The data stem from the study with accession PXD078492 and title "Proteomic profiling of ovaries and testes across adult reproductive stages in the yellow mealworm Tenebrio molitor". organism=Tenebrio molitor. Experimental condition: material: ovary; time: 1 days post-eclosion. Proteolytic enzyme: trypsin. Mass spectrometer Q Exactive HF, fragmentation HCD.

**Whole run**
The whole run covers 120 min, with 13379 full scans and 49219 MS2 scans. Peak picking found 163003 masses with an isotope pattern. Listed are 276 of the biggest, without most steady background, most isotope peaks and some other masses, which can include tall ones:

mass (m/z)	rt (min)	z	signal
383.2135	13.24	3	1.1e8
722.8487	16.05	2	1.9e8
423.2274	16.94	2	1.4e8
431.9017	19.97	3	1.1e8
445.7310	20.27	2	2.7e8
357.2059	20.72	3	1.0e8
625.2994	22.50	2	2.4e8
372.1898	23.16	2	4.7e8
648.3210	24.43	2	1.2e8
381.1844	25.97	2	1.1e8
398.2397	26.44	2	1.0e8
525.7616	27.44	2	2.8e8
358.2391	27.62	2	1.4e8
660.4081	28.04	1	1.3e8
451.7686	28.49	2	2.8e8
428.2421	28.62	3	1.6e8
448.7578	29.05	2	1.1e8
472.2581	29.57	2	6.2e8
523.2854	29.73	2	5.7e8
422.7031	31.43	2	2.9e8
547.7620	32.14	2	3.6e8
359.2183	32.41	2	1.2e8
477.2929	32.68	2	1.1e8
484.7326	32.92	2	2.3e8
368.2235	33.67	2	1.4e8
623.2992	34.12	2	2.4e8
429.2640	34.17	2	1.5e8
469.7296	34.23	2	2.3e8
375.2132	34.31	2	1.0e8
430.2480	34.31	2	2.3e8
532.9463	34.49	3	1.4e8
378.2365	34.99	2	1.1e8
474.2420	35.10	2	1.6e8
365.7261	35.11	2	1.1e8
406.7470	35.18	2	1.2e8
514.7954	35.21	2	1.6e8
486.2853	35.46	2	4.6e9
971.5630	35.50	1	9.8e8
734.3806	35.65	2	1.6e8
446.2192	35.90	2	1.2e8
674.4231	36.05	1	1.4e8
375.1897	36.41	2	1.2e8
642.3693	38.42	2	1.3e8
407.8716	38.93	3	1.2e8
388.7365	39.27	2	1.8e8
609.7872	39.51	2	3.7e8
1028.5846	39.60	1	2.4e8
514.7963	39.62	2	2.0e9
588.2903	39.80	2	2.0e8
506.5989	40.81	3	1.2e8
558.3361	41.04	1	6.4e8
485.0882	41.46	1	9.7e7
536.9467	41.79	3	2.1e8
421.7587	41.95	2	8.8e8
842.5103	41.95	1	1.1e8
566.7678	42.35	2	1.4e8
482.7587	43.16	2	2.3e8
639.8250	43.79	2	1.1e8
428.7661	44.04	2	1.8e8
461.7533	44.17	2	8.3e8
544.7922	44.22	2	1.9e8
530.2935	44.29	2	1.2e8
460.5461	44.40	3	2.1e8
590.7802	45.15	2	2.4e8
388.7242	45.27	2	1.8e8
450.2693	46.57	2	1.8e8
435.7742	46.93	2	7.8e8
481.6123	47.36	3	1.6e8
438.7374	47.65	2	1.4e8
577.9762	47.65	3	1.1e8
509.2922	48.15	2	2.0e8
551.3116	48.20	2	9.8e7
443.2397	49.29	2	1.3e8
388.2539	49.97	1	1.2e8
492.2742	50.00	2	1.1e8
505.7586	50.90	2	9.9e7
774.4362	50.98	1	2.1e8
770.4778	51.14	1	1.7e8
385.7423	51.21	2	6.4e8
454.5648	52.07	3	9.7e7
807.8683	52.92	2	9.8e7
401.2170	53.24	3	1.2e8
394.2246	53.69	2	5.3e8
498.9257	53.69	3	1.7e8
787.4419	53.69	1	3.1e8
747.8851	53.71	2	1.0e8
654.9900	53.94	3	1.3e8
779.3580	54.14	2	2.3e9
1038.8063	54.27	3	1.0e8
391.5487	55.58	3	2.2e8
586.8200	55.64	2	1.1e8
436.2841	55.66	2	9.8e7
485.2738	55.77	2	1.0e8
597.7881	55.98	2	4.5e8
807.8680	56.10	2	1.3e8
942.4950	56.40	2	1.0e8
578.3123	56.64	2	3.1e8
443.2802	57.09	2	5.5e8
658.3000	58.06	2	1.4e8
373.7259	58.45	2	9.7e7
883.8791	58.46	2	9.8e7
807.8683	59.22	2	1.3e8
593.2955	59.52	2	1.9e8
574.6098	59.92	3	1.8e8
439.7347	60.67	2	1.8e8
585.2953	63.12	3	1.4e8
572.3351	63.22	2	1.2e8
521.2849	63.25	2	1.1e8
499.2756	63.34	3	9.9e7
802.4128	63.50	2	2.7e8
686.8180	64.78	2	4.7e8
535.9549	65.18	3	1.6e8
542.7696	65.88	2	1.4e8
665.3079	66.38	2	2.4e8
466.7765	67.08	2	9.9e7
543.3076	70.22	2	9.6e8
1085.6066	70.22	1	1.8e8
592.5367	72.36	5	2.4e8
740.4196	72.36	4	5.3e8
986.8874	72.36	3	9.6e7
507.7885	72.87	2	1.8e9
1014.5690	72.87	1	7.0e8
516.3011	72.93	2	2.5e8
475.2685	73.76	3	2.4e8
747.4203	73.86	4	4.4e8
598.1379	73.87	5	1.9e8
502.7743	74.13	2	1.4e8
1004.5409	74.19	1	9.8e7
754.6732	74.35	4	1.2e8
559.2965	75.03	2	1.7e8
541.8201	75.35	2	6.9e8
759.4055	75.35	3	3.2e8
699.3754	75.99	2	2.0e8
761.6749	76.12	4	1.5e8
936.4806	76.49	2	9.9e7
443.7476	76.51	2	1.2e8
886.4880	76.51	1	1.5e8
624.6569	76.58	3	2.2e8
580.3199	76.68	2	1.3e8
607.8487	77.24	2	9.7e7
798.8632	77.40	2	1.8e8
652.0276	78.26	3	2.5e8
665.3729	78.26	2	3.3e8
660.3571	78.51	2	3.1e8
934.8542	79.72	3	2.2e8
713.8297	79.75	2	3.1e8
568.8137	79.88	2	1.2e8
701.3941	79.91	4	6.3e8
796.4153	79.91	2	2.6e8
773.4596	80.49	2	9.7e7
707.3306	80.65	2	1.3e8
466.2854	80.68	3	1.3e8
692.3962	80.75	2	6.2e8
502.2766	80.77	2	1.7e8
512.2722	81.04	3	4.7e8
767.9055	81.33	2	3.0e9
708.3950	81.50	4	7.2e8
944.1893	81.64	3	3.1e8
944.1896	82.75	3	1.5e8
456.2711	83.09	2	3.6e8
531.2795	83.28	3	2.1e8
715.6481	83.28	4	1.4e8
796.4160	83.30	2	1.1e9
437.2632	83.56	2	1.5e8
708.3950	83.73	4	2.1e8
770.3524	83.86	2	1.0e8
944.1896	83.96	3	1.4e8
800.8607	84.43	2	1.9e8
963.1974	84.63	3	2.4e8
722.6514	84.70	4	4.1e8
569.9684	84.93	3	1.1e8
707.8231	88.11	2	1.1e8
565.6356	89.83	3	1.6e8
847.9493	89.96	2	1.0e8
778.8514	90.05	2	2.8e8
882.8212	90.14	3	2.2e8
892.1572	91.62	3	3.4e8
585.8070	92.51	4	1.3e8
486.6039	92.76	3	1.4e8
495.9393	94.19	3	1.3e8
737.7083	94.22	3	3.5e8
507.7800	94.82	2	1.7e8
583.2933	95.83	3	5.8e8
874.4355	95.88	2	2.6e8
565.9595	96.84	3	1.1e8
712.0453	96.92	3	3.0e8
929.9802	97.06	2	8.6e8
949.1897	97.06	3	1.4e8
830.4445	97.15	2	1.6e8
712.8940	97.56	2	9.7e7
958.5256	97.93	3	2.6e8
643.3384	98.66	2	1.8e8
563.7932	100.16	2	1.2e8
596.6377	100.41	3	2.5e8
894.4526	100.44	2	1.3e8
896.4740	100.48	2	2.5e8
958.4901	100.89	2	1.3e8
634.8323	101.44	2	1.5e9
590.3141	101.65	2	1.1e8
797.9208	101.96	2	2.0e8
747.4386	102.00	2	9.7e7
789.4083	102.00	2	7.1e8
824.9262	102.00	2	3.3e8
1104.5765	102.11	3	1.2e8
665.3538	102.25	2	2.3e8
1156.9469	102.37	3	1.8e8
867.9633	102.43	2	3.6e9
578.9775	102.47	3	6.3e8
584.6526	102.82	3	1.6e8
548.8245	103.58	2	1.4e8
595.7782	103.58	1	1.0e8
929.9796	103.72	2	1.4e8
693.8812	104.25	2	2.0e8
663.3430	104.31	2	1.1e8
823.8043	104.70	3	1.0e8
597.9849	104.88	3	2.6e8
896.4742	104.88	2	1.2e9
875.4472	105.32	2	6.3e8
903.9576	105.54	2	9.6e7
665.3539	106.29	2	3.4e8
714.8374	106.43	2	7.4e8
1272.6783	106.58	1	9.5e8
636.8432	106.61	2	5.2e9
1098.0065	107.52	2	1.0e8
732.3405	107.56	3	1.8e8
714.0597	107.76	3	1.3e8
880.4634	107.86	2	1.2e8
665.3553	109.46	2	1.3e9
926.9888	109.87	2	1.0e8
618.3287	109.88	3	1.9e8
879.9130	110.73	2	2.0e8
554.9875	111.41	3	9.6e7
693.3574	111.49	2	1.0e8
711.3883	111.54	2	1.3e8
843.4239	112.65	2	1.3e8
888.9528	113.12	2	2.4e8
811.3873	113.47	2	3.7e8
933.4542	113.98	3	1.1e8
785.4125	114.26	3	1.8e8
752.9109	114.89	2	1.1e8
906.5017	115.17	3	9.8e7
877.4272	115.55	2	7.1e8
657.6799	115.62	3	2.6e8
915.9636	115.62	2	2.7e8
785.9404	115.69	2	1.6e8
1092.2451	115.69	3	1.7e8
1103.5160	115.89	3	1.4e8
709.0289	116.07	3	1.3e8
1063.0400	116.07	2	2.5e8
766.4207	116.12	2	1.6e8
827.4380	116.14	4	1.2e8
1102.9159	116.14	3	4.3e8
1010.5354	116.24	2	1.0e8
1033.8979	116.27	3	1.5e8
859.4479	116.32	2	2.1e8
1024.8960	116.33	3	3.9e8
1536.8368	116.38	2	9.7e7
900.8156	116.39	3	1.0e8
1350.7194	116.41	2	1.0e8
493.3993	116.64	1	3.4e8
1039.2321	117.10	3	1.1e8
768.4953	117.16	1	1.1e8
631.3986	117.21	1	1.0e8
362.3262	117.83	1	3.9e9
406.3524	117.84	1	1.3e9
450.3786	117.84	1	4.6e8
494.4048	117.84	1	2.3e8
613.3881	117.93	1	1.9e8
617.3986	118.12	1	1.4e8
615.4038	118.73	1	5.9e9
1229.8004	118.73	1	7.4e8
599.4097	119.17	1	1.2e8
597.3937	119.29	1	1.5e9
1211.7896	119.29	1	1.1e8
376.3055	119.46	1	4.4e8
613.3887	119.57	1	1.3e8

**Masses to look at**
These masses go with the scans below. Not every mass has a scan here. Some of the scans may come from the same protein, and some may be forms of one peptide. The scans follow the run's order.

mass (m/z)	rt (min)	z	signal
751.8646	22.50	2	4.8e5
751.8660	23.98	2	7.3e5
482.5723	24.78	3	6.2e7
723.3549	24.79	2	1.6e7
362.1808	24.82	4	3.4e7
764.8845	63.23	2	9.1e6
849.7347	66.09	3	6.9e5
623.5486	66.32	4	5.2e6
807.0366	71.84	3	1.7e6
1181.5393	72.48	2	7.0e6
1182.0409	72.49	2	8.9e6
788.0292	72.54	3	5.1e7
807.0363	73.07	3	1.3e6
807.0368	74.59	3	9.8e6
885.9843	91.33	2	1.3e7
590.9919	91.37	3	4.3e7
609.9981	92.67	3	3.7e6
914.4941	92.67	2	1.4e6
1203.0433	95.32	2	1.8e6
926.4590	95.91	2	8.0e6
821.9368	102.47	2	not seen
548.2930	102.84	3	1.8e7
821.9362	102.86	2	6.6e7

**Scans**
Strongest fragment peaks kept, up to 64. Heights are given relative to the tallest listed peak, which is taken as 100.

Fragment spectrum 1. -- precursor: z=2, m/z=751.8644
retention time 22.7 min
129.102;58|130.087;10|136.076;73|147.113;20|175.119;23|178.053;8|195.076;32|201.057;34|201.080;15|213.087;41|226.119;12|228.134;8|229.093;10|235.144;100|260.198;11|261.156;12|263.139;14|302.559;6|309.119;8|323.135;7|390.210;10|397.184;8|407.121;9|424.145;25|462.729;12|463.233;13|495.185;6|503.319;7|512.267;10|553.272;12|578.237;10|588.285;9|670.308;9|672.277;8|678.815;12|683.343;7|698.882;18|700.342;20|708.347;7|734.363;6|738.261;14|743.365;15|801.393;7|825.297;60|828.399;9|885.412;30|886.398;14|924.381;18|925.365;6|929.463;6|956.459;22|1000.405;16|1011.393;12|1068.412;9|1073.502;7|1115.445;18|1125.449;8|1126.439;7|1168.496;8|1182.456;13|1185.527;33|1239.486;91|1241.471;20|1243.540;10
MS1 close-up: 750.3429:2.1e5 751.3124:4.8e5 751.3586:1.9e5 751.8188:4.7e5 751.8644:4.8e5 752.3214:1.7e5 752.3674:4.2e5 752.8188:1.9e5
Labelled peaks: 147.113 y1 +K, 260.198 y2 +I, 503.319 y4 +DK, 672.277 b5, 1000.405 b8 +NVD, 1115.445 b9 +D, 1243.540 b10 +K, 678.815 b11 2+ +I, 129.102 y1-H2O, 130.087 y1-NH3, 929.463 y8-NH3, 670.308 b11-NH3 2+, 743.365 p-NH3 2+
Peptide matches:
1) TNH(+57.02)FDNVDDKIK [25%]
2) (+57.02)-TNHFDNVDDKIK [10%]

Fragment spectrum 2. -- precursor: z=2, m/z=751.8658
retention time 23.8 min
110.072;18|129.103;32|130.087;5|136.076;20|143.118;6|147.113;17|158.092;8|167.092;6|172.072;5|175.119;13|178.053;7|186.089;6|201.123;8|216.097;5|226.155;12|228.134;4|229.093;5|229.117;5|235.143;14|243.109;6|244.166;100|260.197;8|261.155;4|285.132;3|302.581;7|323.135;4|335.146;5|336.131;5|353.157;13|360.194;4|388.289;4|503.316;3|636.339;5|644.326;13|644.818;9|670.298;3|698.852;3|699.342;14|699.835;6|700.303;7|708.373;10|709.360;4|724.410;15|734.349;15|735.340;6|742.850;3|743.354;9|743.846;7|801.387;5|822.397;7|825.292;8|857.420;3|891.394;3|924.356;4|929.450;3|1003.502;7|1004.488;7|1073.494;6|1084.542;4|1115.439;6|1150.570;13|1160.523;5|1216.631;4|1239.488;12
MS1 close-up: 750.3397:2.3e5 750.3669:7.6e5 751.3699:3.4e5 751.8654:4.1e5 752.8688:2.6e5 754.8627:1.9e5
Labelled peaks: 147.113 y1 +K, 260.197 y2 +I, 388.289 y3 +K, 503.316 y4 +D, 1003.502 y8, 1150.570 y9 +F, 644.326 y10 2+ +H, 216.097 b2 +TN, 353.157 b3 +H, 1115.439 b9, 129.103 y1-H2O, 130.087 y1-NH3, 335.146 b3-H2O, 336.131 b3-NH3, 670.298 b11-NH3 2+, 742.850 p-H2O 2+, 743.354 p-NH3 2+, 110.072 immonium H
Peptide matches:
1) TNHFD(+57.02)NVDDKIK [40%]
2) TNHFDNVD(+57.02)DKIK [30%]

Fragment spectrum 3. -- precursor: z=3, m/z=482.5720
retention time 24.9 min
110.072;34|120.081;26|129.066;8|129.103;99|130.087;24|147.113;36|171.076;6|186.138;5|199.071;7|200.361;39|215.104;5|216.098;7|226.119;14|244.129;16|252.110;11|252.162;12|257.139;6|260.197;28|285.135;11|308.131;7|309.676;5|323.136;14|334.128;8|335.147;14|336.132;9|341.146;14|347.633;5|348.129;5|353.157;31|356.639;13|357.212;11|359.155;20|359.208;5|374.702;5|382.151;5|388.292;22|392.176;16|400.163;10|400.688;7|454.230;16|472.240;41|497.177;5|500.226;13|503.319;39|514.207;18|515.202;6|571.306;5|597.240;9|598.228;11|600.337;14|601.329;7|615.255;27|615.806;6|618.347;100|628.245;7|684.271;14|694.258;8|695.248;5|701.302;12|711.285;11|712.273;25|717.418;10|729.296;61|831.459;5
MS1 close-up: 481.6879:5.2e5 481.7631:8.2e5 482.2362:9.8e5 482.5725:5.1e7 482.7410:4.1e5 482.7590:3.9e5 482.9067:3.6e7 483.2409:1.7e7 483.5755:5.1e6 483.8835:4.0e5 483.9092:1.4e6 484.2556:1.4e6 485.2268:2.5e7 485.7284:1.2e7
Labelled peaks: 147.113 y1 +K, 260.197 y2 +I, 388.292 y3 +K, 503.319 y4 +D, 252.162 y4 2+, 618.347 y5 +D, 309.676 y5 2+, 717.418 y6 +V, 359.208 y6 2+, 831.459 y7 +N, 615.806 y10 2+ +HFD, 216.098 b2 +TN, 353.157 b3 +H, 500.226 b4 +F, 615.255 b5 +D, 308.131 b5 2+, 729.296 b6 +N, 129.103 y1-H2O, 130.087 y1-NH3, 186.138 y3-NH3 2+, 600.337 y5-H2O, 199.071 b2-NH3, 335.147 b3-H2O, 336.132 b3-NH3, 597.240 b5-H2O, 598.228 b5-NH3, 711.285 b6-H2O, 712.273 b6-NH3, 356.639 b6-NH3 2+, 701.302 a6, 215.104 internal VD, 244.129 internal DK, 252.110 internal NH, 257.139 internal HF-CO, 285.135 internal HF, 357.212 internal DKI, 359.155 internal DDK, 400.163 internal HFD, 472.240 internal DDKI, 514.207 internal NHFD, 110.072 immonium H, 120.081 immonium F
Peptide matches:
1) TNHFDNVDDKIK [99%]

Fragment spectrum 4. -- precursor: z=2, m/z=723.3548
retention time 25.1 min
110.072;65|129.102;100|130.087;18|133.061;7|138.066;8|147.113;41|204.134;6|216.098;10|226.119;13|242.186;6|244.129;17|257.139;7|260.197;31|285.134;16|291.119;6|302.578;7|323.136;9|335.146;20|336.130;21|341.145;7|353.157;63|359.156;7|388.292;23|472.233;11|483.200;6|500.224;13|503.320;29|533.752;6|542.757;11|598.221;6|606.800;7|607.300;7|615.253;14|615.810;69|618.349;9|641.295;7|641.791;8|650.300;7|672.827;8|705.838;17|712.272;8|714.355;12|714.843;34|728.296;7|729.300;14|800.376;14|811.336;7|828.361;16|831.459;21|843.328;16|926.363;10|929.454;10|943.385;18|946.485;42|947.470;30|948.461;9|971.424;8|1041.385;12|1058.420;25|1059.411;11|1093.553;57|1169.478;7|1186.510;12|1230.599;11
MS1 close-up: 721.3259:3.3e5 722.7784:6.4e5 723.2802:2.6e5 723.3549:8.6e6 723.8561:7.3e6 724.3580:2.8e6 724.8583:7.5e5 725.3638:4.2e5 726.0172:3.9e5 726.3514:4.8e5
The same neutral mass as scan 3, at another charge and at about the same time. Shared peaks include scan 3's b6, y1, y2, y3, y4, y5, y7 and y10 2+.
Labelled peaks: 147.113 y1 +K, 260.197 y2 +I, 388.292 y3 +K, 503.320 y4 +D, 618.349 y5 +D, 831.459 y7 +NV, 946.485 y8 +D, 1093.553 y9 +F, 1230.599 y10 +H, 615.810 y10 2+, 672.827 y11 2+ +N, 216.098 b2 +TN, 353.157 b3 +H, 500.224 b4 +F, 615.253 b5 +D, 729.300 b6 +N, 828.361 b7 +V, 943.385 b8 +D, 1058.420 b9 +D, 1186.510 b10 +K, 650.300 b11 2+ +I, 129.102 y1-H2O, 130.087 y1-NH3, 242.186 y2-H2O, 929.454 y8-NH3, 606.800 y10-H2O 2+, 607.300 y10-NH3 2+, 335.146 b3-H2O, 336.130 b3-NH3, 483.200 b4-NH3, 598.221 b5-NH3, 712.272 b6-NH3, 811.336 b7-NH3, 926.363 b8-NH3, 1041.385 b9-NH3, 1169.478 b10-NH3, 641.295 b11-H2O 2+, 641.791 b11-NH3 2+, 472.233 a4, 714.355 p-H2O 2+, 714.843 p-NH3 2+, 244.129 internal DK, 257.139 internal HF-CO, 285.134 internal HF, 359.156 internal DDK, 110.072 immonium H
Peptide matches:
1) TNHFDNVDDKIK [99%]

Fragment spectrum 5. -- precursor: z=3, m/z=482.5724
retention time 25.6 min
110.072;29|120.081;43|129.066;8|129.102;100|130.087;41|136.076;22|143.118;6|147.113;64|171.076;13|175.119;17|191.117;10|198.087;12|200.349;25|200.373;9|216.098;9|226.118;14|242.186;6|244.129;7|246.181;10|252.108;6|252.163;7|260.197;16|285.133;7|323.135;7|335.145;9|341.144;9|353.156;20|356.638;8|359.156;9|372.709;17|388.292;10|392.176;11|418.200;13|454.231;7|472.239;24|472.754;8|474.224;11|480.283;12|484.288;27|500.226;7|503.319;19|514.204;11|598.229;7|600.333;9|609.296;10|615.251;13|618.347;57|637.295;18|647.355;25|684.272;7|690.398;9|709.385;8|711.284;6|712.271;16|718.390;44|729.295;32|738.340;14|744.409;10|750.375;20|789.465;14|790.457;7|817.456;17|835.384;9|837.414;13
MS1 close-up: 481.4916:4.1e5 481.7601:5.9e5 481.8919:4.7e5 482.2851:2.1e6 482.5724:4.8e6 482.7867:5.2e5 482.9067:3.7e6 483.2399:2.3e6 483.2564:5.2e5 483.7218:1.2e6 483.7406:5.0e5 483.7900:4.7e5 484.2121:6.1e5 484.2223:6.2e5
The same neutral mass as scan 4, in a different charge state. The peaks in common include scan 4's b4, b5, b6, y1, y2, y3, y4 and y5.
Labelled peaks: 147.113 y1 +K, 260.197 y2 +I, 388.292 y3 +K, 503.319 y4 +D, 252.163 y4 2+, 618.347 y5 +D, 216.098 b2 +TN, 353.156 b3 +H, 500.226 b4 +F, 615.251 b5 +D, 729.295 b6 +N, 129.102 y1-H2O, 130.087 y1-NH3, 242.186 y2-H2O, 600.333 y5-H2O, 198.087 b2-H2O, 335.145 b3-H2O, 598.229 b5-NH3, 711.284 b6-H2O, 712.271 b6-NH3, 356.638 b6-NH3 2+, 359.156 internal DDK, 472.239 internal DDKI, 514.204 internal NHFD, 110.072 immonium H, 120.081 immonium F
Peptide matches:
1) TNHFDNVDDKIK [99%]

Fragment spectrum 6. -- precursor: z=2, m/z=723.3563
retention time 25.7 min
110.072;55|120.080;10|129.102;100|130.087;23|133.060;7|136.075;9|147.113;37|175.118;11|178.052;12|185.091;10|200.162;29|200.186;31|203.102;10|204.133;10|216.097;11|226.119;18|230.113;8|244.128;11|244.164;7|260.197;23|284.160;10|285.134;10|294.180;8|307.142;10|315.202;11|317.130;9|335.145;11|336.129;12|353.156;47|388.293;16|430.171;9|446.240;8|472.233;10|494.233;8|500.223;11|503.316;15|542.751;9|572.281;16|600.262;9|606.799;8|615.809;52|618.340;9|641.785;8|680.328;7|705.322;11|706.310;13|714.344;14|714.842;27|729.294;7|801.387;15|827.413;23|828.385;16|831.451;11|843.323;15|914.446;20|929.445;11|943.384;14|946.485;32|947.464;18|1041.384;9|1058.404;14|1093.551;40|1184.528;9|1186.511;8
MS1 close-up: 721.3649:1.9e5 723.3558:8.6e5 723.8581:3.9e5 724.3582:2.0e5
The same neutral mass as scan 5, in a different charge state and at about the same time. Shared peaks include that scan's b3, b4, b6, y1, y2, y3, y4 and y5.
Labelled peaks: 147.113 y1 +K, 260.197 y2 +I, 388.293 y3 +K, 503.316 y4 +D, 618.340 y5 +D, 831.451 y7 +NV, 946.485 y8 +D, 1093.551 y9 +F, 615.809 y10 2+ +H, 216.097 b2 +TN, 353.156 b3 +H, 500.223 b4 +F, 729.294 b6 +DN, 943.384 b8 +VD, 1058.404 b9 +D, 1186.511 b10 +K, 129.102 y1-H2O, 130.087 y1-NH3, 929.445 y8-NH3, 606.799 y10-H2O 2+, 335.145 b3-H2O, 336.129 b3-NH3, 1041.384 b9-NH3, 641.785 b11-NH3 2+, 472.233 a4, 714.344 p-H2O 2+, 714.842 p-NH3 2+, 244.128 internal DK, 285.134 internal HF, 110.072 immonium H, 120.080 immonium F
Peptide matches:
1) TNHFDNVDDKIK [99%]

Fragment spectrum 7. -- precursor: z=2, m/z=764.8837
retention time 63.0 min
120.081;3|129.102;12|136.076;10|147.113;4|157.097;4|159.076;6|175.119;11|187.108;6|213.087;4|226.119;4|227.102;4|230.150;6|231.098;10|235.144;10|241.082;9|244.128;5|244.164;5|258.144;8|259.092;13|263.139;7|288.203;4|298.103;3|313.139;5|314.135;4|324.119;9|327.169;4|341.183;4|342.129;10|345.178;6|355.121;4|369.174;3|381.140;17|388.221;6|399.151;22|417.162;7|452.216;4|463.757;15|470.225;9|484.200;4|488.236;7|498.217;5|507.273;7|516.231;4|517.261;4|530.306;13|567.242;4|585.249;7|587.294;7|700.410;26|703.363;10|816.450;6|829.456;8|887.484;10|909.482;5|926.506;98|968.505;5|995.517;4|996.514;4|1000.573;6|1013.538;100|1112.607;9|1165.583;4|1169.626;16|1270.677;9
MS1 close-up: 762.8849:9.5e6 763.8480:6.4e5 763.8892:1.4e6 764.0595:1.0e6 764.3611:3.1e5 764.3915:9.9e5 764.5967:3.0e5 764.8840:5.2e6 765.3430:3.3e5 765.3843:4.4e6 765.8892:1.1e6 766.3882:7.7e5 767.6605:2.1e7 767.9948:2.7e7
Labelled peaks: 175.119 y1 +R, 288.203 y2 +L, 530.306 y4 +NQ, 700.410 y6 +GI, 829.456 y7 +E, 926.506 y8 +P, 463.757 y8 2+, 1013.538 y9 +S, 507.273 y9 2+, 1112.607 y10 +V, 1169.626 y11 +G, 1270.677 y12 +T, 259.092 b2 +EE, 417.162 b4 +TG, 516.231 b5 +V, 909.482 y8-NH3, 996.514 y9-NH3, 241.082 b2-H2O, 342.129 b3-H2O, 399.151 b4-H2O, 498.217 b5-H2O, 585.249 b6-H2O, 231.098 a2, 488.236 a5, 129.102 internal GV-CO, 157.097 internal GV, 159.076 internal TG, 187.108 internal VS, 226.119 internal GVS-H2O, 227.102 internal PE, 244.128 internal GVS, 258.144 internal TGV, 314.135 internal SPE, 341.183 internal GVSP, 345.178 internal TGVS
Peptide matches:
1) EETGVSPEGINQLR [99%]

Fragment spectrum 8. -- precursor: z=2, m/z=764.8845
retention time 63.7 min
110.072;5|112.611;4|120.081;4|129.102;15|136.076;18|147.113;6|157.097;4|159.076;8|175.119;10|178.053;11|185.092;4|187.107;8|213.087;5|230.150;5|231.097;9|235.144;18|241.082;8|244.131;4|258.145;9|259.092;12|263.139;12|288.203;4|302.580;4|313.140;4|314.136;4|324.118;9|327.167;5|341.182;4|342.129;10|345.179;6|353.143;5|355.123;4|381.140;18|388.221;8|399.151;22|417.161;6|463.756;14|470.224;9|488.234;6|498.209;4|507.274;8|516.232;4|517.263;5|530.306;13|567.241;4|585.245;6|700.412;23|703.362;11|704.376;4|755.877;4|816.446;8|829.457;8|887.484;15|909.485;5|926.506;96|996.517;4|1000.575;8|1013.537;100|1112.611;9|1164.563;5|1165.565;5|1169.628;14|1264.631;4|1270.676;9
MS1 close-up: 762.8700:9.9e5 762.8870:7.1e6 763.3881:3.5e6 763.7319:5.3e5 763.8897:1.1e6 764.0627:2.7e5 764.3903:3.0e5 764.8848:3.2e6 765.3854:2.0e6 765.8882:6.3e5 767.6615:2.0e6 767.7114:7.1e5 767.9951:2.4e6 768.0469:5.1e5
The same precursor as scan 7. Recurring here: that scan's y7, y8, y8 2+, y9, y9 2+, y10, y11 and y12.
Labelled peaks: 175.119 y1 +R, 288.203 y2 +L, 530.306 y4 +NQ, 700.412 y6 +GI, 829.457 y7 +E, 926.506 y8 +P, 463.756 y8 2+, 1013.537 y9 +S, 507.274 y9 2+, 1112.611 y10 +V, 1169.628 y11 +G, 1270.676 y12 +T, 259.092 b2 +EE, 417.161 b4 +TG, 516.232 b5 +V, 909.485 y8-NH3, 996.517 y9-NH3, 241.082 b2-H2O, 342.129 b3-H2O, 399.151 b4-H2O, 231.097 a2, 488.234 a5, 755.877 p-H2O 2+, 129.102 internal GV-CO, 157.097 internal GV, 159.076 internal TG, 185.092 internal SP, 187.107 internal VS, 244.131 internal GVS, 258.145 internal TGV, 314.136 internal SPE, 341.182 internal GVSP, 345.179 internal TGVS
Peptide matches:
1) EETGVSPEGINQLR [99%]

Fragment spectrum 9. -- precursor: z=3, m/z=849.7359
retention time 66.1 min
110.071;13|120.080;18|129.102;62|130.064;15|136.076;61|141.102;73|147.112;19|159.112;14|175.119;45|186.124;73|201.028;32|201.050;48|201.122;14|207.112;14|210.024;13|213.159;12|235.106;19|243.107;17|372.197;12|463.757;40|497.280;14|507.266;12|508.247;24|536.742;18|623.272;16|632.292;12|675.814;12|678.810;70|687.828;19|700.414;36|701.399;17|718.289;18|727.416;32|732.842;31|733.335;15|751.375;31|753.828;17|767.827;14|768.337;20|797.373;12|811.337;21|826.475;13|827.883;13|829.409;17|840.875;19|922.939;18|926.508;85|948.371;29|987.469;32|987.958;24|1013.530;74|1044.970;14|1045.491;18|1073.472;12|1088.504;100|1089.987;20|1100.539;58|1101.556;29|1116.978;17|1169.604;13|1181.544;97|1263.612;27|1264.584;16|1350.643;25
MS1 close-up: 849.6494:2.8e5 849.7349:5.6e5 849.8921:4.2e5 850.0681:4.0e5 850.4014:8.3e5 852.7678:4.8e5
Compared with scan 8, the neutral mass is about 1018.43 Da heavier. Recurring here: that scan's y1, y6, y8, y8 2+, y9, y9 2+ and y11.
Labelled peaks: 175.119 y1 +R, 700.414 y6, 926.508 y8 +PE, 463.757 y8 2+, 1013.530 y9 +S, 507.266 y9 2+, 1169.604 y11 +GV, 922.939 y16 2+, 987.469 y17 2+ +E, 1044.970 y18 2+ +D, 1088.504 y19 2+ +S, 1181.544 y20 2+ +W, 186.124 b1 +(+57.02)-K, 372.197 b2 +W, 718.289 b11 2+, 767.827 b12 2+ +V, 811.337 b13 2+ +S
Peptide matches:
1) (+57.02)-KWSDEC(+57.02)REETGVSPEGINQLR [65%]
2) K(+57.02)WSDEC(+57.02)REETGVSPEGINQLR [25%]

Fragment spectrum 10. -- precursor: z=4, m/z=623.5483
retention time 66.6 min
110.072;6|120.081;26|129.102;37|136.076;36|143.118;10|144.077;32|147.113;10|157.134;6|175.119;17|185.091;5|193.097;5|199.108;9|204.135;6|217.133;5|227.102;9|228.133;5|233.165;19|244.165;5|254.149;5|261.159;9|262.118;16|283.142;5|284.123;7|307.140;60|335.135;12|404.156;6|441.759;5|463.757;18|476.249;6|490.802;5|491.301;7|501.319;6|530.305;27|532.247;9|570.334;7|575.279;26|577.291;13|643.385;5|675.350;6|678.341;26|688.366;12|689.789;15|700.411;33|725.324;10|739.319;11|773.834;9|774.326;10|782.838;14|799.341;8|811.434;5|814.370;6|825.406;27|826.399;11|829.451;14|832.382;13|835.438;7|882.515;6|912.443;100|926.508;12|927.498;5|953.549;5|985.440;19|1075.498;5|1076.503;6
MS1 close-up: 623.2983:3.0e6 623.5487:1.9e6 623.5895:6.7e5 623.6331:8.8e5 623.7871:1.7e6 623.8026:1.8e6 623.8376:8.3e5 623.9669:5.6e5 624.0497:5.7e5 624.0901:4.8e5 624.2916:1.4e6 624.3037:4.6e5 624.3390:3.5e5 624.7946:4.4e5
Labelled peaks: 175.119 y1 +R, 530.305 y4 +NQL, 643.385 y5 +I, 700.411 y6 +G, 829.451 y7 +E, 926.508 y8 +P, 463.757 y8 2+, 689.789 b11 2+, 739.319 b12 2+ +V, 782.838 b13 2+ +S, 193.097 b3-NH3 2+, 773.834 b13-H2O 2+, 774.326 b13-NH3 2+, 284.123 internal PEG
Peptide matches:
1) KWSDEC(+57.02)REETGVSPEGINQLR selected as M+1 [90%]

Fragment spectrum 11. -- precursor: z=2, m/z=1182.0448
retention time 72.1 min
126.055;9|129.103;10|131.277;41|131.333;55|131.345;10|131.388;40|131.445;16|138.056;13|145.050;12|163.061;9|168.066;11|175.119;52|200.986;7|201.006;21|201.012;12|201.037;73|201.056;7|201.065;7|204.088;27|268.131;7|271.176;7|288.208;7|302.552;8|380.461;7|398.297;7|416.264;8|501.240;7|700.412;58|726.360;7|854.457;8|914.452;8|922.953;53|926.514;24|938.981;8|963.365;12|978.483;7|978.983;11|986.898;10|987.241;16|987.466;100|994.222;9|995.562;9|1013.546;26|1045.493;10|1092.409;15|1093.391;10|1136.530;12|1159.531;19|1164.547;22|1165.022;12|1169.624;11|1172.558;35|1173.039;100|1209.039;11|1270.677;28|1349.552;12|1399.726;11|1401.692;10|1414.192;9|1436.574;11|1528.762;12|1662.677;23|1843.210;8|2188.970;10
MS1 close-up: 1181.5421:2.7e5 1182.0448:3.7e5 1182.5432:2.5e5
Labelled peaks: 175.119 y1 +R, 288.208 y2 +L, 416.264 y3 +Q, 700.412 y6 +GIN, 926.514 y8 +PE, 1013.546 y9 +S, 1169.624 y11 +GV, 1270.677 y12 +T, 1399.726 y13 +E, 1528.762 y14 +E, 922.953 y16 2+ +C(+57.02)R, 987.466 y17 2+ +E, 963.365 b7, 1092.409 b8 +E, 1349.552 b11 +TGV, 1436.574 b12 +S, 1662.677 b14 +PE, 271.176 y2-NH3, 914.452 y16-NH3 2+, 978.483 y17-H2O 2+, 1173.039 p-NH3 2+, 978.983 y17-H2O 2+ isotope
Peptide matches:
1) WSDEC(+57.02)REETGVSPEGINQLR selected as M+1 [99%]

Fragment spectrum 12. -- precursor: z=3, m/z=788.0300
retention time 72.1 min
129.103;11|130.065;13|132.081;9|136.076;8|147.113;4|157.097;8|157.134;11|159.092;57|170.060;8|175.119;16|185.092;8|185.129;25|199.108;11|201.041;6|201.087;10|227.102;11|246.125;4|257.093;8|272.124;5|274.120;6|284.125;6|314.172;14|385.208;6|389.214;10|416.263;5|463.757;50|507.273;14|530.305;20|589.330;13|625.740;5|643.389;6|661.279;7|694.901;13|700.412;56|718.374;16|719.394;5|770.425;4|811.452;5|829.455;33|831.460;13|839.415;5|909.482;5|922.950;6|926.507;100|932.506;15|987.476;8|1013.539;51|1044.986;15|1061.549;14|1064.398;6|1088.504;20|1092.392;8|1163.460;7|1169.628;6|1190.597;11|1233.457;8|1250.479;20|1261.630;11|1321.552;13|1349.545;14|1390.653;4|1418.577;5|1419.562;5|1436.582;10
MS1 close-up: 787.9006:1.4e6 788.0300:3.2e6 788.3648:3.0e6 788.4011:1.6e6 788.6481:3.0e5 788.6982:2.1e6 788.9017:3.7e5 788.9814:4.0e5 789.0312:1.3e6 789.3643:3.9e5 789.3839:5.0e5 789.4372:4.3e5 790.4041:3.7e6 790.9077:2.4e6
Against scan 8, this peptide measures about 833.31 Da heavier. Recurring here: scan 8's y4, y6, y7, y8, y8 2+, y9, y9 2+ and y11. Moved by the same mass: that scan's b4 to 1250.479 (b10 here), b5 to 1349.545 (b11 here).
Labelled peaks: 175.119 y1 +R, 416.263 y3 +QL, 530.305 y4 +N, 643.389 y5 +I, 700.412 y6 +G, 829.455 y7 +E, 926.507 y8 +P, 463.757 y8 2+, 1013.539 y9 +S, 507.273 y9 2+, 1169.628 y11 +GV, 922.950 y16 2+, 987.476 y17 2+ +E, 1044.986 y18 2+ +D, 1088.504 y19 2+ +S, 274.120 b2 +WS, 1250.479 b10, 625.740 b10 2+, 1349.545 b11 +V, 1436.582 b12 +S, 909.482 y8-NH3, 1233.457 b10-NH3, 1418.577 b12-H2O, 1419.562 b12-NH3, 246.125 a2, 1321.552 a11, 129.103 internal GV-CO, 157.097 internal GV, 185.092 internal SP, 199.108 internal PE-CO, 227.102 internal PE, 284.125 internal PEG, 159.092 immonium W
Peptide matches:
1) WSDEC(+57.02)REETGVSPEGINQLR [99%]
Another precursor seems to contribute: LAEAEETIESLNQK/2 at m/z 787.90, with 147.113 y1, 185.129 b2, 314.172 b3, 385.208 b4, 389.214 y3, 589.330 y5, 718.374 y6, 831.460 y7, 932.506 y8, 1061.549 y9, 1190.597 y10, 1261.630 y11

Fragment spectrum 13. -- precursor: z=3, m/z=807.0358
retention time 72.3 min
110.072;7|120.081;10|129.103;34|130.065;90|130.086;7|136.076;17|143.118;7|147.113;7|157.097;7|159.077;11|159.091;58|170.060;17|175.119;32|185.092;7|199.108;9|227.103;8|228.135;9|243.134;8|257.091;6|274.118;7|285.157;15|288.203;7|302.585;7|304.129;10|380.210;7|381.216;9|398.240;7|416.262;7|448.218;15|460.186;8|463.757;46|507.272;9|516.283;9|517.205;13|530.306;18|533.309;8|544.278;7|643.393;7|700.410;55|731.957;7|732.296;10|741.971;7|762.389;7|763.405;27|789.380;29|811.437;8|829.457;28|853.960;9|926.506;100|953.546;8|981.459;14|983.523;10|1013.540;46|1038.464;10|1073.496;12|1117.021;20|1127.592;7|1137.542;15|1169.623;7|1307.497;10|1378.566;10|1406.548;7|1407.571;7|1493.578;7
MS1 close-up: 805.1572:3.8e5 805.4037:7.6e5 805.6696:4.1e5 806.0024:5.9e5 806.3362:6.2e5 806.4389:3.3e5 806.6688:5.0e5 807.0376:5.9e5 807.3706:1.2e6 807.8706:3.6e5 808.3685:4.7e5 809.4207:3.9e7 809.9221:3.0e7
Labelled peaks: 175.119 y1 +R, 288.203 y2 +L, 416.262 y3 +Q, 530.306 y4 +N, 643.393 y5 +I, 700.410 y6 +G, 829.457 y7 +E, 926.506 y8 +P, 463.757 y8 2+, 1013.540 y9 +S, 507.272 y9 2+, 1169.623 y11 +GV, 1073.496 y18 2+, 1117.021 y19 2+ +S, 274.118 b2 +WS, 1307.497 b10, 811.437 y7-H2O, 129.103 internal GV-CO, 157.097 internal GV, 159.077 internal TG, 185.092 internal SP, 199.108 internal PE-CO, 227.103 internal PE, 228.135 internal IN, 285.157 internal GIN, 159.091 immonium W
Peptide matches:
1) WSDEC(+57.02)RE(+57.02)ETGVSPEGINQLR [20%]
2) WSDE(+57.02)C(+57.02)REETGVSPEGINQLR [20%]
3) WSDEC(+57.02)REE(+57.02)TGVSPEGINQLR [20%]
4) WSD(+57.02)EC(+57.02)REETGVSPEGINQLR [15%]

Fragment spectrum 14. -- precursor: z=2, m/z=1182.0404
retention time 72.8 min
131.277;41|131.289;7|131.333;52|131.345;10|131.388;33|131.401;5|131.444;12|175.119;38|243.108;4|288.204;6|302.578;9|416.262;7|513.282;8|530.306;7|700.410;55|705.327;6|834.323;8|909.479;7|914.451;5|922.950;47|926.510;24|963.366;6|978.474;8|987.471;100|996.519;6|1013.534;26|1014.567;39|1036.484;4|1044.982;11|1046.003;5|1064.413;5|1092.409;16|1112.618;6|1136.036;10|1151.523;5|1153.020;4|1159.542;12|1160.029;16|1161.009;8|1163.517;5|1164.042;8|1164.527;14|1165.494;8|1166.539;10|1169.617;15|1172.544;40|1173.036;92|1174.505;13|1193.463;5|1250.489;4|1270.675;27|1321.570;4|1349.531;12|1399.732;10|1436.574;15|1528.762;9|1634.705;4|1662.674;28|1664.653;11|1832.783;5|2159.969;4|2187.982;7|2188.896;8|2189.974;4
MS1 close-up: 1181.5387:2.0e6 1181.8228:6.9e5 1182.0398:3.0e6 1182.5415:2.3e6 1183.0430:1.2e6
Labelled peaks: 175.119 y1 +R, 288.204 y2 +L, 416.262 y3 +Q, 530.306 y4 +N, 700.410 y6 +GI, 926.510 y8 +PE, 1013.534 y9 +S, 1112.618 y10 +V, 1169.617 y11 +G, 1270.675 y12 +T, 1399.732 y13 +E, 1528.762 y14 +E, 922.950 y16 2+ +C(+57.02)R, 987.471 y17 2+ +E, 1044.982 y18 2+ +D, 834.323 b6, 963.366 b7 +E, 1092.409 b8 +E, 1193.463 b9 +T, 1250.489 b10 +G, 1349.531 b11 +V, 1436.574 b12 +S, 1662.674 b14 +PE, 1832.783 b16 +GI, 2187.982 b19 +NQL, 513.282 y4-NH3, 909.479 y8-NH3, 996.519 y9-NH3, 914.451 y16-NH3 2+, 978.474 y17-H2O 2+, 1036.484 y18-NH3 2+, 1064.413 a8, 2159.969 a19, 1172.544 p-H2O 2+, 1173.036 p-NH3 2+, 243.108 internal NQ
Peptide matches:
1) WSDEC(+57.02)REETGVSPEGINQLR selected as M+1 [99%]

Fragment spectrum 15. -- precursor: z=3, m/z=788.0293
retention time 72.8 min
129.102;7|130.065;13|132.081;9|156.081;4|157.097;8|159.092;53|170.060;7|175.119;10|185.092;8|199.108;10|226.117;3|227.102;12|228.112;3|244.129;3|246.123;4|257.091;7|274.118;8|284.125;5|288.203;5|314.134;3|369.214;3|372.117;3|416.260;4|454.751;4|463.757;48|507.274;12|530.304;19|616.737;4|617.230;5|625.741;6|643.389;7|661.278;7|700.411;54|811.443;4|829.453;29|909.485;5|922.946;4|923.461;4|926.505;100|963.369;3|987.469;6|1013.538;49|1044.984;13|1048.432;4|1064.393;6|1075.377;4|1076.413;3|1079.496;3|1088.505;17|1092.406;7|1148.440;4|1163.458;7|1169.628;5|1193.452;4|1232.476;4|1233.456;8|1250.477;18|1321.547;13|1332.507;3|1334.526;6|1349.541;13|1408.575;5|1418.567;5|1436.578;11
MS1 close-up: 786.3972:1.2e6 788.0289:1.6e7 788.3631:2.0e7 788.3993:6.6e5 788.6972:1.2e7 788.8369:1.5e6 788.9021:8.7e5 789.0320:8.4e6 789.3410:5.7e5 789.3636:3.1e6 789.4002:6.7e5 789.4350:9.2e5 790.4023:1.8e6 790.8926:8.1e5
The same precursor as scan 12. Recurring here: that scan's y8 2+, y9, y9 2+, y11, y16 2+, y17 2+, y18 2+ and y19 2+.
Labelled peaks: 175.119 y1 +R, 288.203 y2 +L, 416.260 y3 +Q, 530.304 y4 +N, 643.389 y5 +I, 700.411 y6 +G, 829.453 y7 +E, 926.505 y8 +P, 463.757 y8 2+, 1013.538 y9 +S, 507.274 y9 2+, 1169.628 y11 +GV, 922.946 y16 2+, 987.469 y17 2+ +E, 1044.984 y18 2+ +D, 1088.505 y19 2+ +S, 274.118 b2 +WS, 963.369 b7, 1092.406 b8 +E, 1193.452 b9 +T, 1250.477 b10 +G, 625.741 b10 2+, 1349.541 b11 +V, 1436.578 b12 +S, 811.443 y7-H2O, 909.485 y8-NH3, 454.751 y8-H2O 2+, 1079.496 y19-H2O 2+, 1075.377 b8-NH3, 1233.456 b10-NH3, 616.737 b10-H2O 2+, 617.230 b10-NH3 2+, 1332.507 b11-NH3, 1418.567 b12-H2O, 246.123 a2, 1321.547 a11, 1408.575 a12, 129.102 internal GV-CO, 157.097 internal GV, 185.092 internal SP, 199.108 internal PE-CO, 226.117 internal GVS-H2O, 227.102 internal PE, 244.129 internal GVS, 284.125 internal PEG, 314.134 internal SPE, 159.092 immonium W
Peptide matches:
1) WSDEC(+57.02)REETGVSPEGINQLR [99%]

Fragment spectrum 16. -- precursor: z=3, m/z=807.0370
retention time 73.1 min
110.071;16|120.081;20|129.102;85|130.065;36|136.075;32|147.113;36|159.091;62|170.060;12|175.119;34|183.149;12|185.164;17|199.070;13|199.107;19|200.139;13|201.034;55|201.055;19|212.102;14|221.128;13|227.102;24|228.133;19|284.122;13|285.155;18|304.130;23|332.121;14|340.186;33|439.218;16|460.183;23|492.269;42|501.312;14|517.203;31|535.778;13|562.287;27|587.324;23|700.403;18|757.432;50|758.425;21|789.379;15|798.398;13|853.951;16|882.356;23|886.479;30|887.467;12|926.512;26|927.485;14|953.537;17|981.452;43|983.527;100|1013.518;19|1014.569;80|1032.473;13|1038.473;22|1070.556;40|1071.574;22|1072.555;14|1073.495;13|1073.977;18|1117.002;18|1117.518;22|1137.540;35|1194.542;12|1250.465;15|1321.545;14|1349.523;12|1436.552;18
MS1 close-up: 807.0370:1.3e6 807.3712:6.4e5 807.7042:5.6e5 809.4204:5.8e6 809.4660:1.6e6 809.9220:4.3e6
Labelled peaks: no ion series assigned
Peptide matches: none found

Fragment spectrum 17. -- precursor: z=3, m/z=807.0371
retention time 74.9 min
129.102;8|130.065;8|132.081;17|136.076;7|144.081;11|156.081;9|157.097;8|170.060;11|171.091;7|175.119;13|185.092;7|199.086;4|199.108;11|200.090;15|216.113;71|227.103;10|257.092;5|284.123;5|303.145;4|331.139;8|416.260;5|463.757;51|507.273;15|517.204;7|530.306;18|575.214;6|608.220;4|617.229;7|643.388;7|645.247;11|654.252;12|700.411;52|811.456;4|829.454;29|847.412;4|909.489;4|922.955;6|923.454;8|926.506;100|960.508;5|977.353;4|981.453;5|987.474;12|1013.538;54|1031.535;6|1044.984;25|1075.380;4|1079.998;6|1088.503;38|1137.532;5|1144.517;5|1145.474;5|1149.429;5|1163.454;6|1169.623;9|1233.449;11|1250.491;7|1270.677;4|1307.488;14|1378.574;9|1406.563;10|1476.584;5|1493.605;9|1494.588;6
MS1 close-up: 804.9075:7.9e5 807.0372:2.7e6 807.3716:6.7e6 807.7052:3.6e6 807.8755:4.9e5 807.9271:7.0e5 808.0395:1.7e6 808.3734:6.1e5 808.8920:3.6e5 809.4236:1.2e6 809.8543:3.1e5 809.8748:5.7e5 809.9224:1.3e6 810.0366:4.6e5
Against scan 12, this peptide measures about 57.02 Da heavier. Shared peaks include that scan's y8 2+, y9, y9 2+, y11, y16 2+, y17 2+, y18 2+ and y19 2+. Moved by the same mass, divided by the ion's charge: scan 12's b2 to 331.139, b10 to 1307.488, b10 2+ to 654.252, b11 to 1406.563, b12 to 1493.605.
Labelled peaks: 175.119 y1 +R, 416.260 y3 +QL, 530.306 y4 +N, 643.388 y5 +I, 700.411 y6 +G, 829.454 y7 +E, 926.506 y8 +P, 463.757 y8 2+, 1013.538 y9 +S, 507.273 y9 2+, 1169.623 y11 +GV, 1270.677 y12 +T, 922.955 y16 2+, 987.474 y17 2+ +E, 1044.984 y18 2+ +D, 1088.503 y19 2+ +S, 331.139 b2 +(+57.02)-WS, 575.214 b4 +DE, 1149.429 b8, 1307.488 b10 +TG, 654.252 b10 2+, 1406.563 b11 +V, 1493.605 b12 +S, 1079.998 y19-NH3 2+, 1233.449 b9-NH3, 617.229 b9-NH3 2+, 645.247 b10-H2O 2+, 1476.584 b12-NH3, 216.113 a1, 303.145 a2, 1378.574 a11, 129.102 internal GV-CO, 157.097 internal GV, 185.092 internal SP, 199.108 internal PE-CO, 227.103 internal PE, 284.123 internal PEG, 923.454 y16 2+ isotope
Peptide matches:
1) (+57.02)-WSDEC(+57.02)REETGVSPEGINQLR [80%]

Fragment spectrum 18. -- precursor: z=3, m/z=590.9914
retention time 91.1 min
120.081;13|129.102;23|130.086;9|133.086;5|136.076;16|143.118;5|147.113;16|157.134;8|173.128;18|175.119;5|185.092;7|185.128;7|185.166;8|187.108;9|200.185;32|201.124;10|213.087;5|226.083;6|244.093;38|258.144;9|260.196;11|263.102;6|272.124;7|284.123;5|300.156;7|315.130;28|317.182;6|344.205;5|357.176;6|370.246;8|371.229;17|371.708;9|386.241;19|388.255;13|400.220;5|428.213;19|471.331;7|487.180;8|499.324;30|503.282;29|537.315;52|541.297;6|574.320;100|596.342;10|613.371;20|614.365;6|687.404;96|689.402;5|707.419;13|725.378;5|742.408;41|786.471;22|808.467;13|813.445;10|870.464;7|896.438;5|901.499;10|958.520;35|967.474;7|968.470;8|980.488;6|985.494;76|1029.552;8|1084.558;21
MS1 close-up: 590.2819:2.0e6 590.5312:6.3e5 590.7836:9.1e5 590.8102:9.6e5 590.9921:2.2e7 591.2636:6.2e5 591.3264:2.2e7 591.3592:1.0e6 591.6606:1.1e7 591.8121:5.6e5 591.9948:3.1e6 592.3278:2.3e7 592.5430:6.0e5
Labelled peaks: 147.113 y1 +K, 260.196 y2 +I, 388.255 y3 +Q, 503.282 y4 +D, 574.320 y5 +A, 687.404 y6 +L, 344.205 y6 2+, 786.471 y7 +V, 901.499 y8 +D, 958.520 y9 +G, 1029.552 y10 +A, 386.241 b4, 499.324 b5 +I, 613.371 b6 +N, 742.408 b7 +E, 371.708 b7 2+, 813.445 b8 +A, 870.464 b9 +G, 985.494 b10 +D, 1084.558 b11 +V, 129.102 y1-H2O, 130.086 y1-NH3, 370.246 y3-H2O, 371.229 y3-NH3, 596.342 b6-NH3, 725.378 b7-NH3, 967.474 b10-H2O, 968.470 b10-NH3, 471.331 a5, 157.134 internal LA-CO, 185.128 internal LA, 226.083 internal NE-H2O, 244.093 internal NE, 258.144 internal SGL, 272.124 internal GDV, 300.156 internal LAD, 315.130 internal NEA, 357.176 internal INE, 428.213 internal INEA
Peptide matches:
1) KSGLINEAGDVLADQIK [99%]

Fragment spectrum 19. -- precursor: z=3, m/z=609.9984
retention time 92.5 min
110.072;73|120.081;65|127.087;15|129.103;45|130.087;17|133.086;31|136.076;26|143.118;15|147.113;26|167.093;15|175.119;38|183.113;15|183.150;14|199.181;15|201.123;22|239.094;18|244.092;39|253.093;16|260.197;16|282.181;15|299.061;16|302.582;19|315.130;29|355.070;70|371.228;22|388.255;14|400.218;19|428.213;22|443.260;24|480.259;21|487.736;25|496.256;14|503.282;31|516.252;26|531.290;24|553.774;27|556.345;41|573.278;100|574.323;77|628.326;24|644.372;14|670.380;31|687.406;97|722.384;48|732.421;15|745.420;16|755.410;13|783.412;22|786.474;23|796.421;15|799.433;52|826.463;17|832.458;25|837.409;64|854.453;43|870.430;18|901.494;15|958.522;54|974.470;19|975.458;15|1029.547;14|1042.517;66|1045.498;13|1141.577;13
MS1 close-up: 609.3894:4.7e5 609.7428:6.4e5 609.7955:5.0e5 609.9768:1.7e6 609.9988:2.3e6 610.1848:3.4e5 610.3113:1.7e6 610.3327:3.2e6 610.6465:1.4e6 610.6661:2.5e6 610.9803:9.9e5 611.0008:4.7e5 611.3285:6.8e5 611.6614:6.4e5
Compared with scan 18, this peptide measures about 57.02 Da heavier. The peaks in common include scan 18's y3, y4, y5, y6, y7, y8, y9 and y10. Shifted by that mass, divided by the ion's charge: that scan's b4 to 443.260, b5 to 556.345, b6 to 670.380, b7 to 799.433, b7 2+ to 400.218.
Labelled peaks: 147.113 y1 +K, 260.197 y2 +I, 388.255 y3 +Q, 503.282 y4 +D, 574.323 y5 +A, 687.406 y6 +L, 786.474 y7 +V, 901.494 y8 +D, 958.522 y9 +G, 1029.547 y10 +A, 443.260 b4, 556.345 b5 +I, 670.380 b6 +N, 799.433 b7 +E, 400.218 b7 2+, 1042.517 b10 +AGD, 1141.577 b11 +V, 129.103 y1-H2O, 130.087 y1-NH3, 371.228 y3-NH3, 244.092 internal AGD, 315.130 internal NEA, 428.213 internal INEA
Peptide matches:
1) (+57.02)-KSGLINEAGDVLADQIK [60%]

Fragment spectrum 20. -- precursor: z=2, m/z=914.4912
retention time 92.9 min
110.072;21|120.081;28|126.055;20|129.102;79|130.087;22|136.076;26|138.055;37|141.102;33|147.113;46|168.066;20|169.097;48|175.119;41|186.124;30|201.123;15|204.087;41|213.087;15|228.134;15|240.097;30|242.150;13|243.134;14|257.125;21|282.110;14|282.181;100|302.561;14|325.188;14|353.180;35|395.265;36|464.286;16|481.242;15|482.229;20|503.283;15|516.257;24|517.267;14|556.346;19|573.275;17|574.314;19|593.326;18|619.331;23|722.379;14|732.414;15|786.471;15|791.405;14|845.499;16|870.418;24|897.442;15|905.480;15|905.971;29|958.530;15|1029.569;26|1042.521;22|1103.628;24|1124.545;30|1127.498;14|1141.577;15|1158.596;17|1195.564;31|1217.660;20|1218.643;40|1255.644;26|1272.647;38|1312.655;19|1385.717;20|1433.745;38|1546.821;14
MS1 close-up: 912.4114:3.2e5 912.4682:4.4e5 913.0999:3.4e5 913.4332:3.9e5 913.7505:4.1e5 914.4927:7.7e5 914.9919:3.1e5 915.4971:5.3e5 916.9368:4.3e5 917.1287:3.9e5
Labelled peaks: 147.113 y1 +K, 503.283 y4 +DQI, 574.314 y5 +A, 786.471 y7 +VL, 958.530 y9 +GD, 1029.569 y10 +A, 1158.596 y11 +E, 1272.647 y12 +N, 1385.717 y13 +I, 186.124 b1 +(+57.02)-K, 556.346 b5, 1042.521 b10, 1141.577 b11 +V, 129.102 y1-H2O, 130.087 y1-NH3, 1124.545 b11-NH3, 619.331 b12-NH3 2+, 905.480 p-H2O 2+, 905.971 p-NH3 2+
Peptide matches:
1) (+57.02)-KSGLINEAGDVLADQIK [45%]
2) K(+57.02)SGLINEAGDVLADQIK [25%]

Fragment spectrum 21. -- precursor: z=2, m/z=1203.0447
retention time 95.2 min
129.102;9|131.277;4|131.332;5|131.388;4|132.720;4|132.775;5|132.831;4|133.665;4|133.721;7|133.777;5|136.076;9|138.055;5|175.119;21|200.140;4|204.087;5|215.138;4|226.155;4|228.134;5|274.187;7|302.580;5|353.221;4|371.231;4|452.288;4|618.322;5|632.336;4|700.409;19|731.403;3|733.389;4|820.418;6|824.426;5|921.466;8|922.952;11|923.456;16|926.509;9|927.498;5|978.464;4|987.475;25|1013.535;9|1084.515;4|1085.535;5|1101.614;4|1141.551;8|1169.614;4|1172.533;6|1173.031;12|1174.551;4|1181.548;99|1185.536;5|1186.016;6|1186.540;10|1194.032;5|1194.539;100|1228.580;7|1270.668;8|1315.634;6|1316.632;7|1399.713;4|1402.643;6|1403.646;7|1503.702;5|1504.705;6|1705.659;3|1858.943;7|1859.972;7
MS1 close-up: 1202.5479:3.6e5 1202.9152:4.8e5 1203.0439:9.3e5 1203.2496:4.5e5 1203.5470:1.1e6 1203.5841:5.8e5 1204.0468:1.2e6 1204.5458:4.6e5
Labelled peaks: 175.119 y1 +R, 700.409 y6, 926.509 y8 +PE, 1013.535 y9 +S, 1169.614 y11 +GV, 1270.668 y12 +T, 1399.713 y13 +E, 922.952 y16 2+ +C(+57.02)RE, 987.475 y17 2+ +E, 1705.659 b14, 978.464 y17-H2O 2+, 1194.032 p-H2O 2+, 1194.539 p-NH3 2+, 923.456 y16 2+ isotope
Peptide matches:
1) (+43.01)-WSDEC(+57.02)REETGVSPEGINQLR [40%]

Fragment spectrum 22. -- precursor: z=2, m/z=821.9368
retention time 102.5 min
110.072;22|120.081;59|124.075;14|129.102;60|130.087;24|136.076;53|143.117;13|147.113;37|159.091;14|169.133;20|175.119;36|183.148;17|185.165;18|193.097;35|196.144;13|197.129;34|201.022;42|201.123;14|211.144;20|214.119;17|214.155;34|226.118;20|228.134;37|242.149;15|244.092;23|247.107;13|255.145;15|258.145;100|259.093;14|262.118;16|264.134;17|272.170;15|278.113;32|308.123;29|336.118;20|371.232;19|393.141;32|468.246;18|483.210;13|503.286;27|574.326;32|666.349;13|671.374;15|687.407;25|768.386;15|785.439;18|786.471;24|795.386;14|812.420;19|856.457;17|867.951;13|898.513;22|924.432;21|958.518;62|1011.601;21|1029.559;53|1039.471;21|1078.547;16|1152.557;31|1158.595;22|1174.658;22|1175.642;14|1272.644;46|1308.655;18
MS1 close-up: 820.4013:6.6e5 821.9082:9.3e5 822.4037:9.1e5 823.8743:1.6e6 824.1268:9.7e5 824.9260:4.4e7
Compared with scan 18, the neutral mass is about 128.09 Da lighter. The peaks in common include that scan's y1, y4, y5, y6, y7, y9 and y10. Moved by the same mass: that scan's b4 to 258.145 (b3 here), b5 to 371.232 (b4 here).
Labelled peaks: 147.113 y1 +K, 503.286 y4 +DQI, 574.326 y5 +A, 687.407 y6 +L, 786.471 y7 +V, 958.518 y9 +GD, 1029.559 y10 +A, 1158.595 y11 +E, 1272.644 y12 +N, 258.145 b3 +SGL, 371.232 b4 +I, 129.102 y1-H2O, 130.087 y1-NH3, 468.246 b5-NH3, 244.092 internal AGD
Peptide matches:
1) SGLINEAGDVLADQIK [99%]

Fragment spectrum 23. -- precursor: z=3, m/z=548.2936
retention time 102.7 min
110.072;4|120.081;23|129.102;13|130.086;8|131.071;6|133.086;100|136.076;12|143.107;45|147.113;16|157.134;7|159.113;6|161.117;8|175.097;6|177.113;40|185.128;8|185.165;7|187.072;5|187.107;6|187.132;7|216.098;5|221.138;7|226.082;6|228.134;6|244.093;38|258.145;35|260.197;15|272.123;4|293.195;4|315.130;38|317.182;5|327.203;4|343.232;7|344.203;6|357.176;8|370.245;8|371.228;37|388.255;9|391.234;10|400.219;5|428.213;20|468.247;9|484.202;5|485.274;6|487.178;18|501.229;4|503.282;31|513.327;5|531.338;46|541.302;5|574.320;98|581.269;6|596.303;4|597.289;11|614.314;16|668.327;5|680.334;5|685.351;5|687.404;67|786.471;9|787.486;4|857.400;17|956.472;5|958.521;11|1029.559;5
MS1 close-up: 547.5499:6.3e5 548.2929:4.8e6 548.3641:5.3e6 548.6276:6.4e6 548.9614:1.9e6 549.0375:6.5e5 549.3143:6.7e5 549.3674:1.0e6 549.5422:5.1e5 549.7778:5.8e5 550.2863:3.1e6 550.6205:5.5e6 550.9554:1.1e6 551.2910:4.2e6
Same neutral mass as scan 22, in a different charge state and at about the same time. Recurring here: that scan's b4, y1, y4, y5, y6, y7, y9 and y10.
Labelled peaks: 147.113 y1 +K, 260.197 y2 +I, 388.255 y3 +Q, 503.282 y4 +D, 574.320 y5 +A, 687.404 y6 +L, 344.203 y6 2+, 786.471 y7 +V, 958.521 y9 +GD, 1029.559 y10 +A, 258.145 b3 +SGL, 371.228 b4 +I, 485.274 b5 +N, 614.314 b6 +E, 685.351 b7 +A, 857.400 b9 +GD, 956.472 b10 +V, 129.102 y1-H2O, 130.086 y1-NH3, 370.245 y3-H2O, 468.247 b5-NH3, 596.303 b6-H2O, 597.289 b6-NH3, 668.327 b7-NH3, 343.232 a4, 157.134 internal LA-CO, 185.128 internal LA, 187.072 internal AD, 216.098 internal NE-CO, 226.082 internal NE-H2O, 228.134 internal IN, 244.093 internal NE, 272.123 internal GDV, 315.130 internal NEA, 357.176 internal INE, 428.213 internal INEA
Peptide matches:
1) SGLINEAGDVLADQIK [99%]

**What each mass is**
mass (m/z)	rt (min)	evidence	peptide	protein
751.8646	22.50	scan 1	TNH(+57.02)FDNVDDKIK (only a guess)	13 kDa hemolymph protein c (Q7YWD0), if the peptide is right
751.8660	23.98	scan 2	TNHFD(+57.02)NVDDKIK (only a guess)	13 kDa hemolymph protein c (Q7YWD0), if the peptide is right
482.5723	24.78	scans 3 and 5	TNHFDNVDDKIK	13 kDa hemolymph protein c (Q7YWD0)
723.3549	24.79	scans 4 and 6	TNHFDNVDDKIK	13 kDa hemolymph protein c (Q7YWD0)
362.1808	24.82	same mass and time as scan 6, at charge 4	TNHFDNVDDKIK	13 kDa hemolymph protein c (Q7YWD0)
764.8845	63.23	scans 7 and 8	EETGVSPEGINQLR	13 kDa hemolymph protein c (Q7YWD0)
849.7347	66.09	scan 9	(+57.02)-KWSDEC(+57.02)REETGVSPEGINQLR (site uncertain)	13 kDa hemolymph protein c (Q7YWD0)
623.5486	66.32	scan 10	KWSDEC(+57.02)REETGVSPEGINQLR selected as M+1	13 kDa hemolymph protein c (Q7YWD0)
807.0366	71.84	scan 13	WSDEC(+57.02)RE(+57.02)ETGVSPEGINQLR (only a guess)	13 kDa hemolymph protein c (Q7YWD0), if the peptide is right
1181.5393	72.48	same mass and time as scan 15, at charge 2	WSDEC(+57.02)REETGVSPEGINQLR	13 kDa hemolymph protein c (Q7YWD0)
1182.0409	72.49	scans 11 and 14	WSDEC(+57.02)REETGVSPEGINQLR selected as M+1	13 kDa hemolymph protein c (Q7YWD0)
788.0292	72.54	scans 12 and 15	WSDEC(+57.02)REETGVSPEGINQLR	13 kDa hemolymph protein c (Q7YWD0)
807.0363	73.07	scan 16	unassigned	-
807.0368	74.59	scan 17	(+57.02)-WSDEC(+57.02)REETGVSPEGINQLR (uncertain)	13 kDa hemolymph protein c (Q7YWD0), if the peptide is right
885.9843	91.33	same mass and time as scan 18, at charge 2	KSGLINEAGDVLADQIK	a variant or close relative of 13 kDa hemolymph protein c (Q7YWD0)
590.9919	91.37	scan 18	KSGLINEAGDVLADQIK	a variant or close relative of 13 kDa hemolymph protein c (Q7YWD0)
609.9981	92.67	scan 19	(+57.02)-KSGLINEAGDVLADQIK (uncertain)	a variant or close relative of 13 kDa hemolymph protein c (Q7YWD0), if the peptide is right
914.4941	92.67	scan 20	(+57.02)-KSGLINEAGDVLADQIK (only a guess)	a variant or close relative of 13 kDa hemolymph protein c (Q7YWD0), if the peptide is right
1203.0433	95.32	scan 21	(+43.01)-WSDEC(+57.02)REETGVSPEGINQLR (only a guess)	13 kDa hemolymph protein c (Q7YWD0), if the peptide is right
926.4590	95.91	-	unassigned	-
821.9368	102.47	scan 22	SGLINEAGDVLADQIK	a variant or close relative of 13 kDa hemolymph protein c (Q7YWD0)
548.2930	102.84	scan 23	SGLINEAGDVLADQIK	a variant or close relative of 13 kDa hemolymph protein c (Q7YWD0)
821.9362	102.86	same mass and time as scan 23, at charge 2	SGLINEAGDVLADQIK	a variant or close relative of 13 kDa hemolymph protein c (Q7YWD0)

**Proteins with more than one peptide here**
- Scans 3, 4, 5, 6, 7, 8, 9, 10, 11, 12, 14, 15, 18, 22 and 23: 6 peptides of 13 kDa hemolymph protein c (Q7YWD0) or of its close relatives. Scans 1, 2, 13, 17, 19, 20 and 21 may belong here too.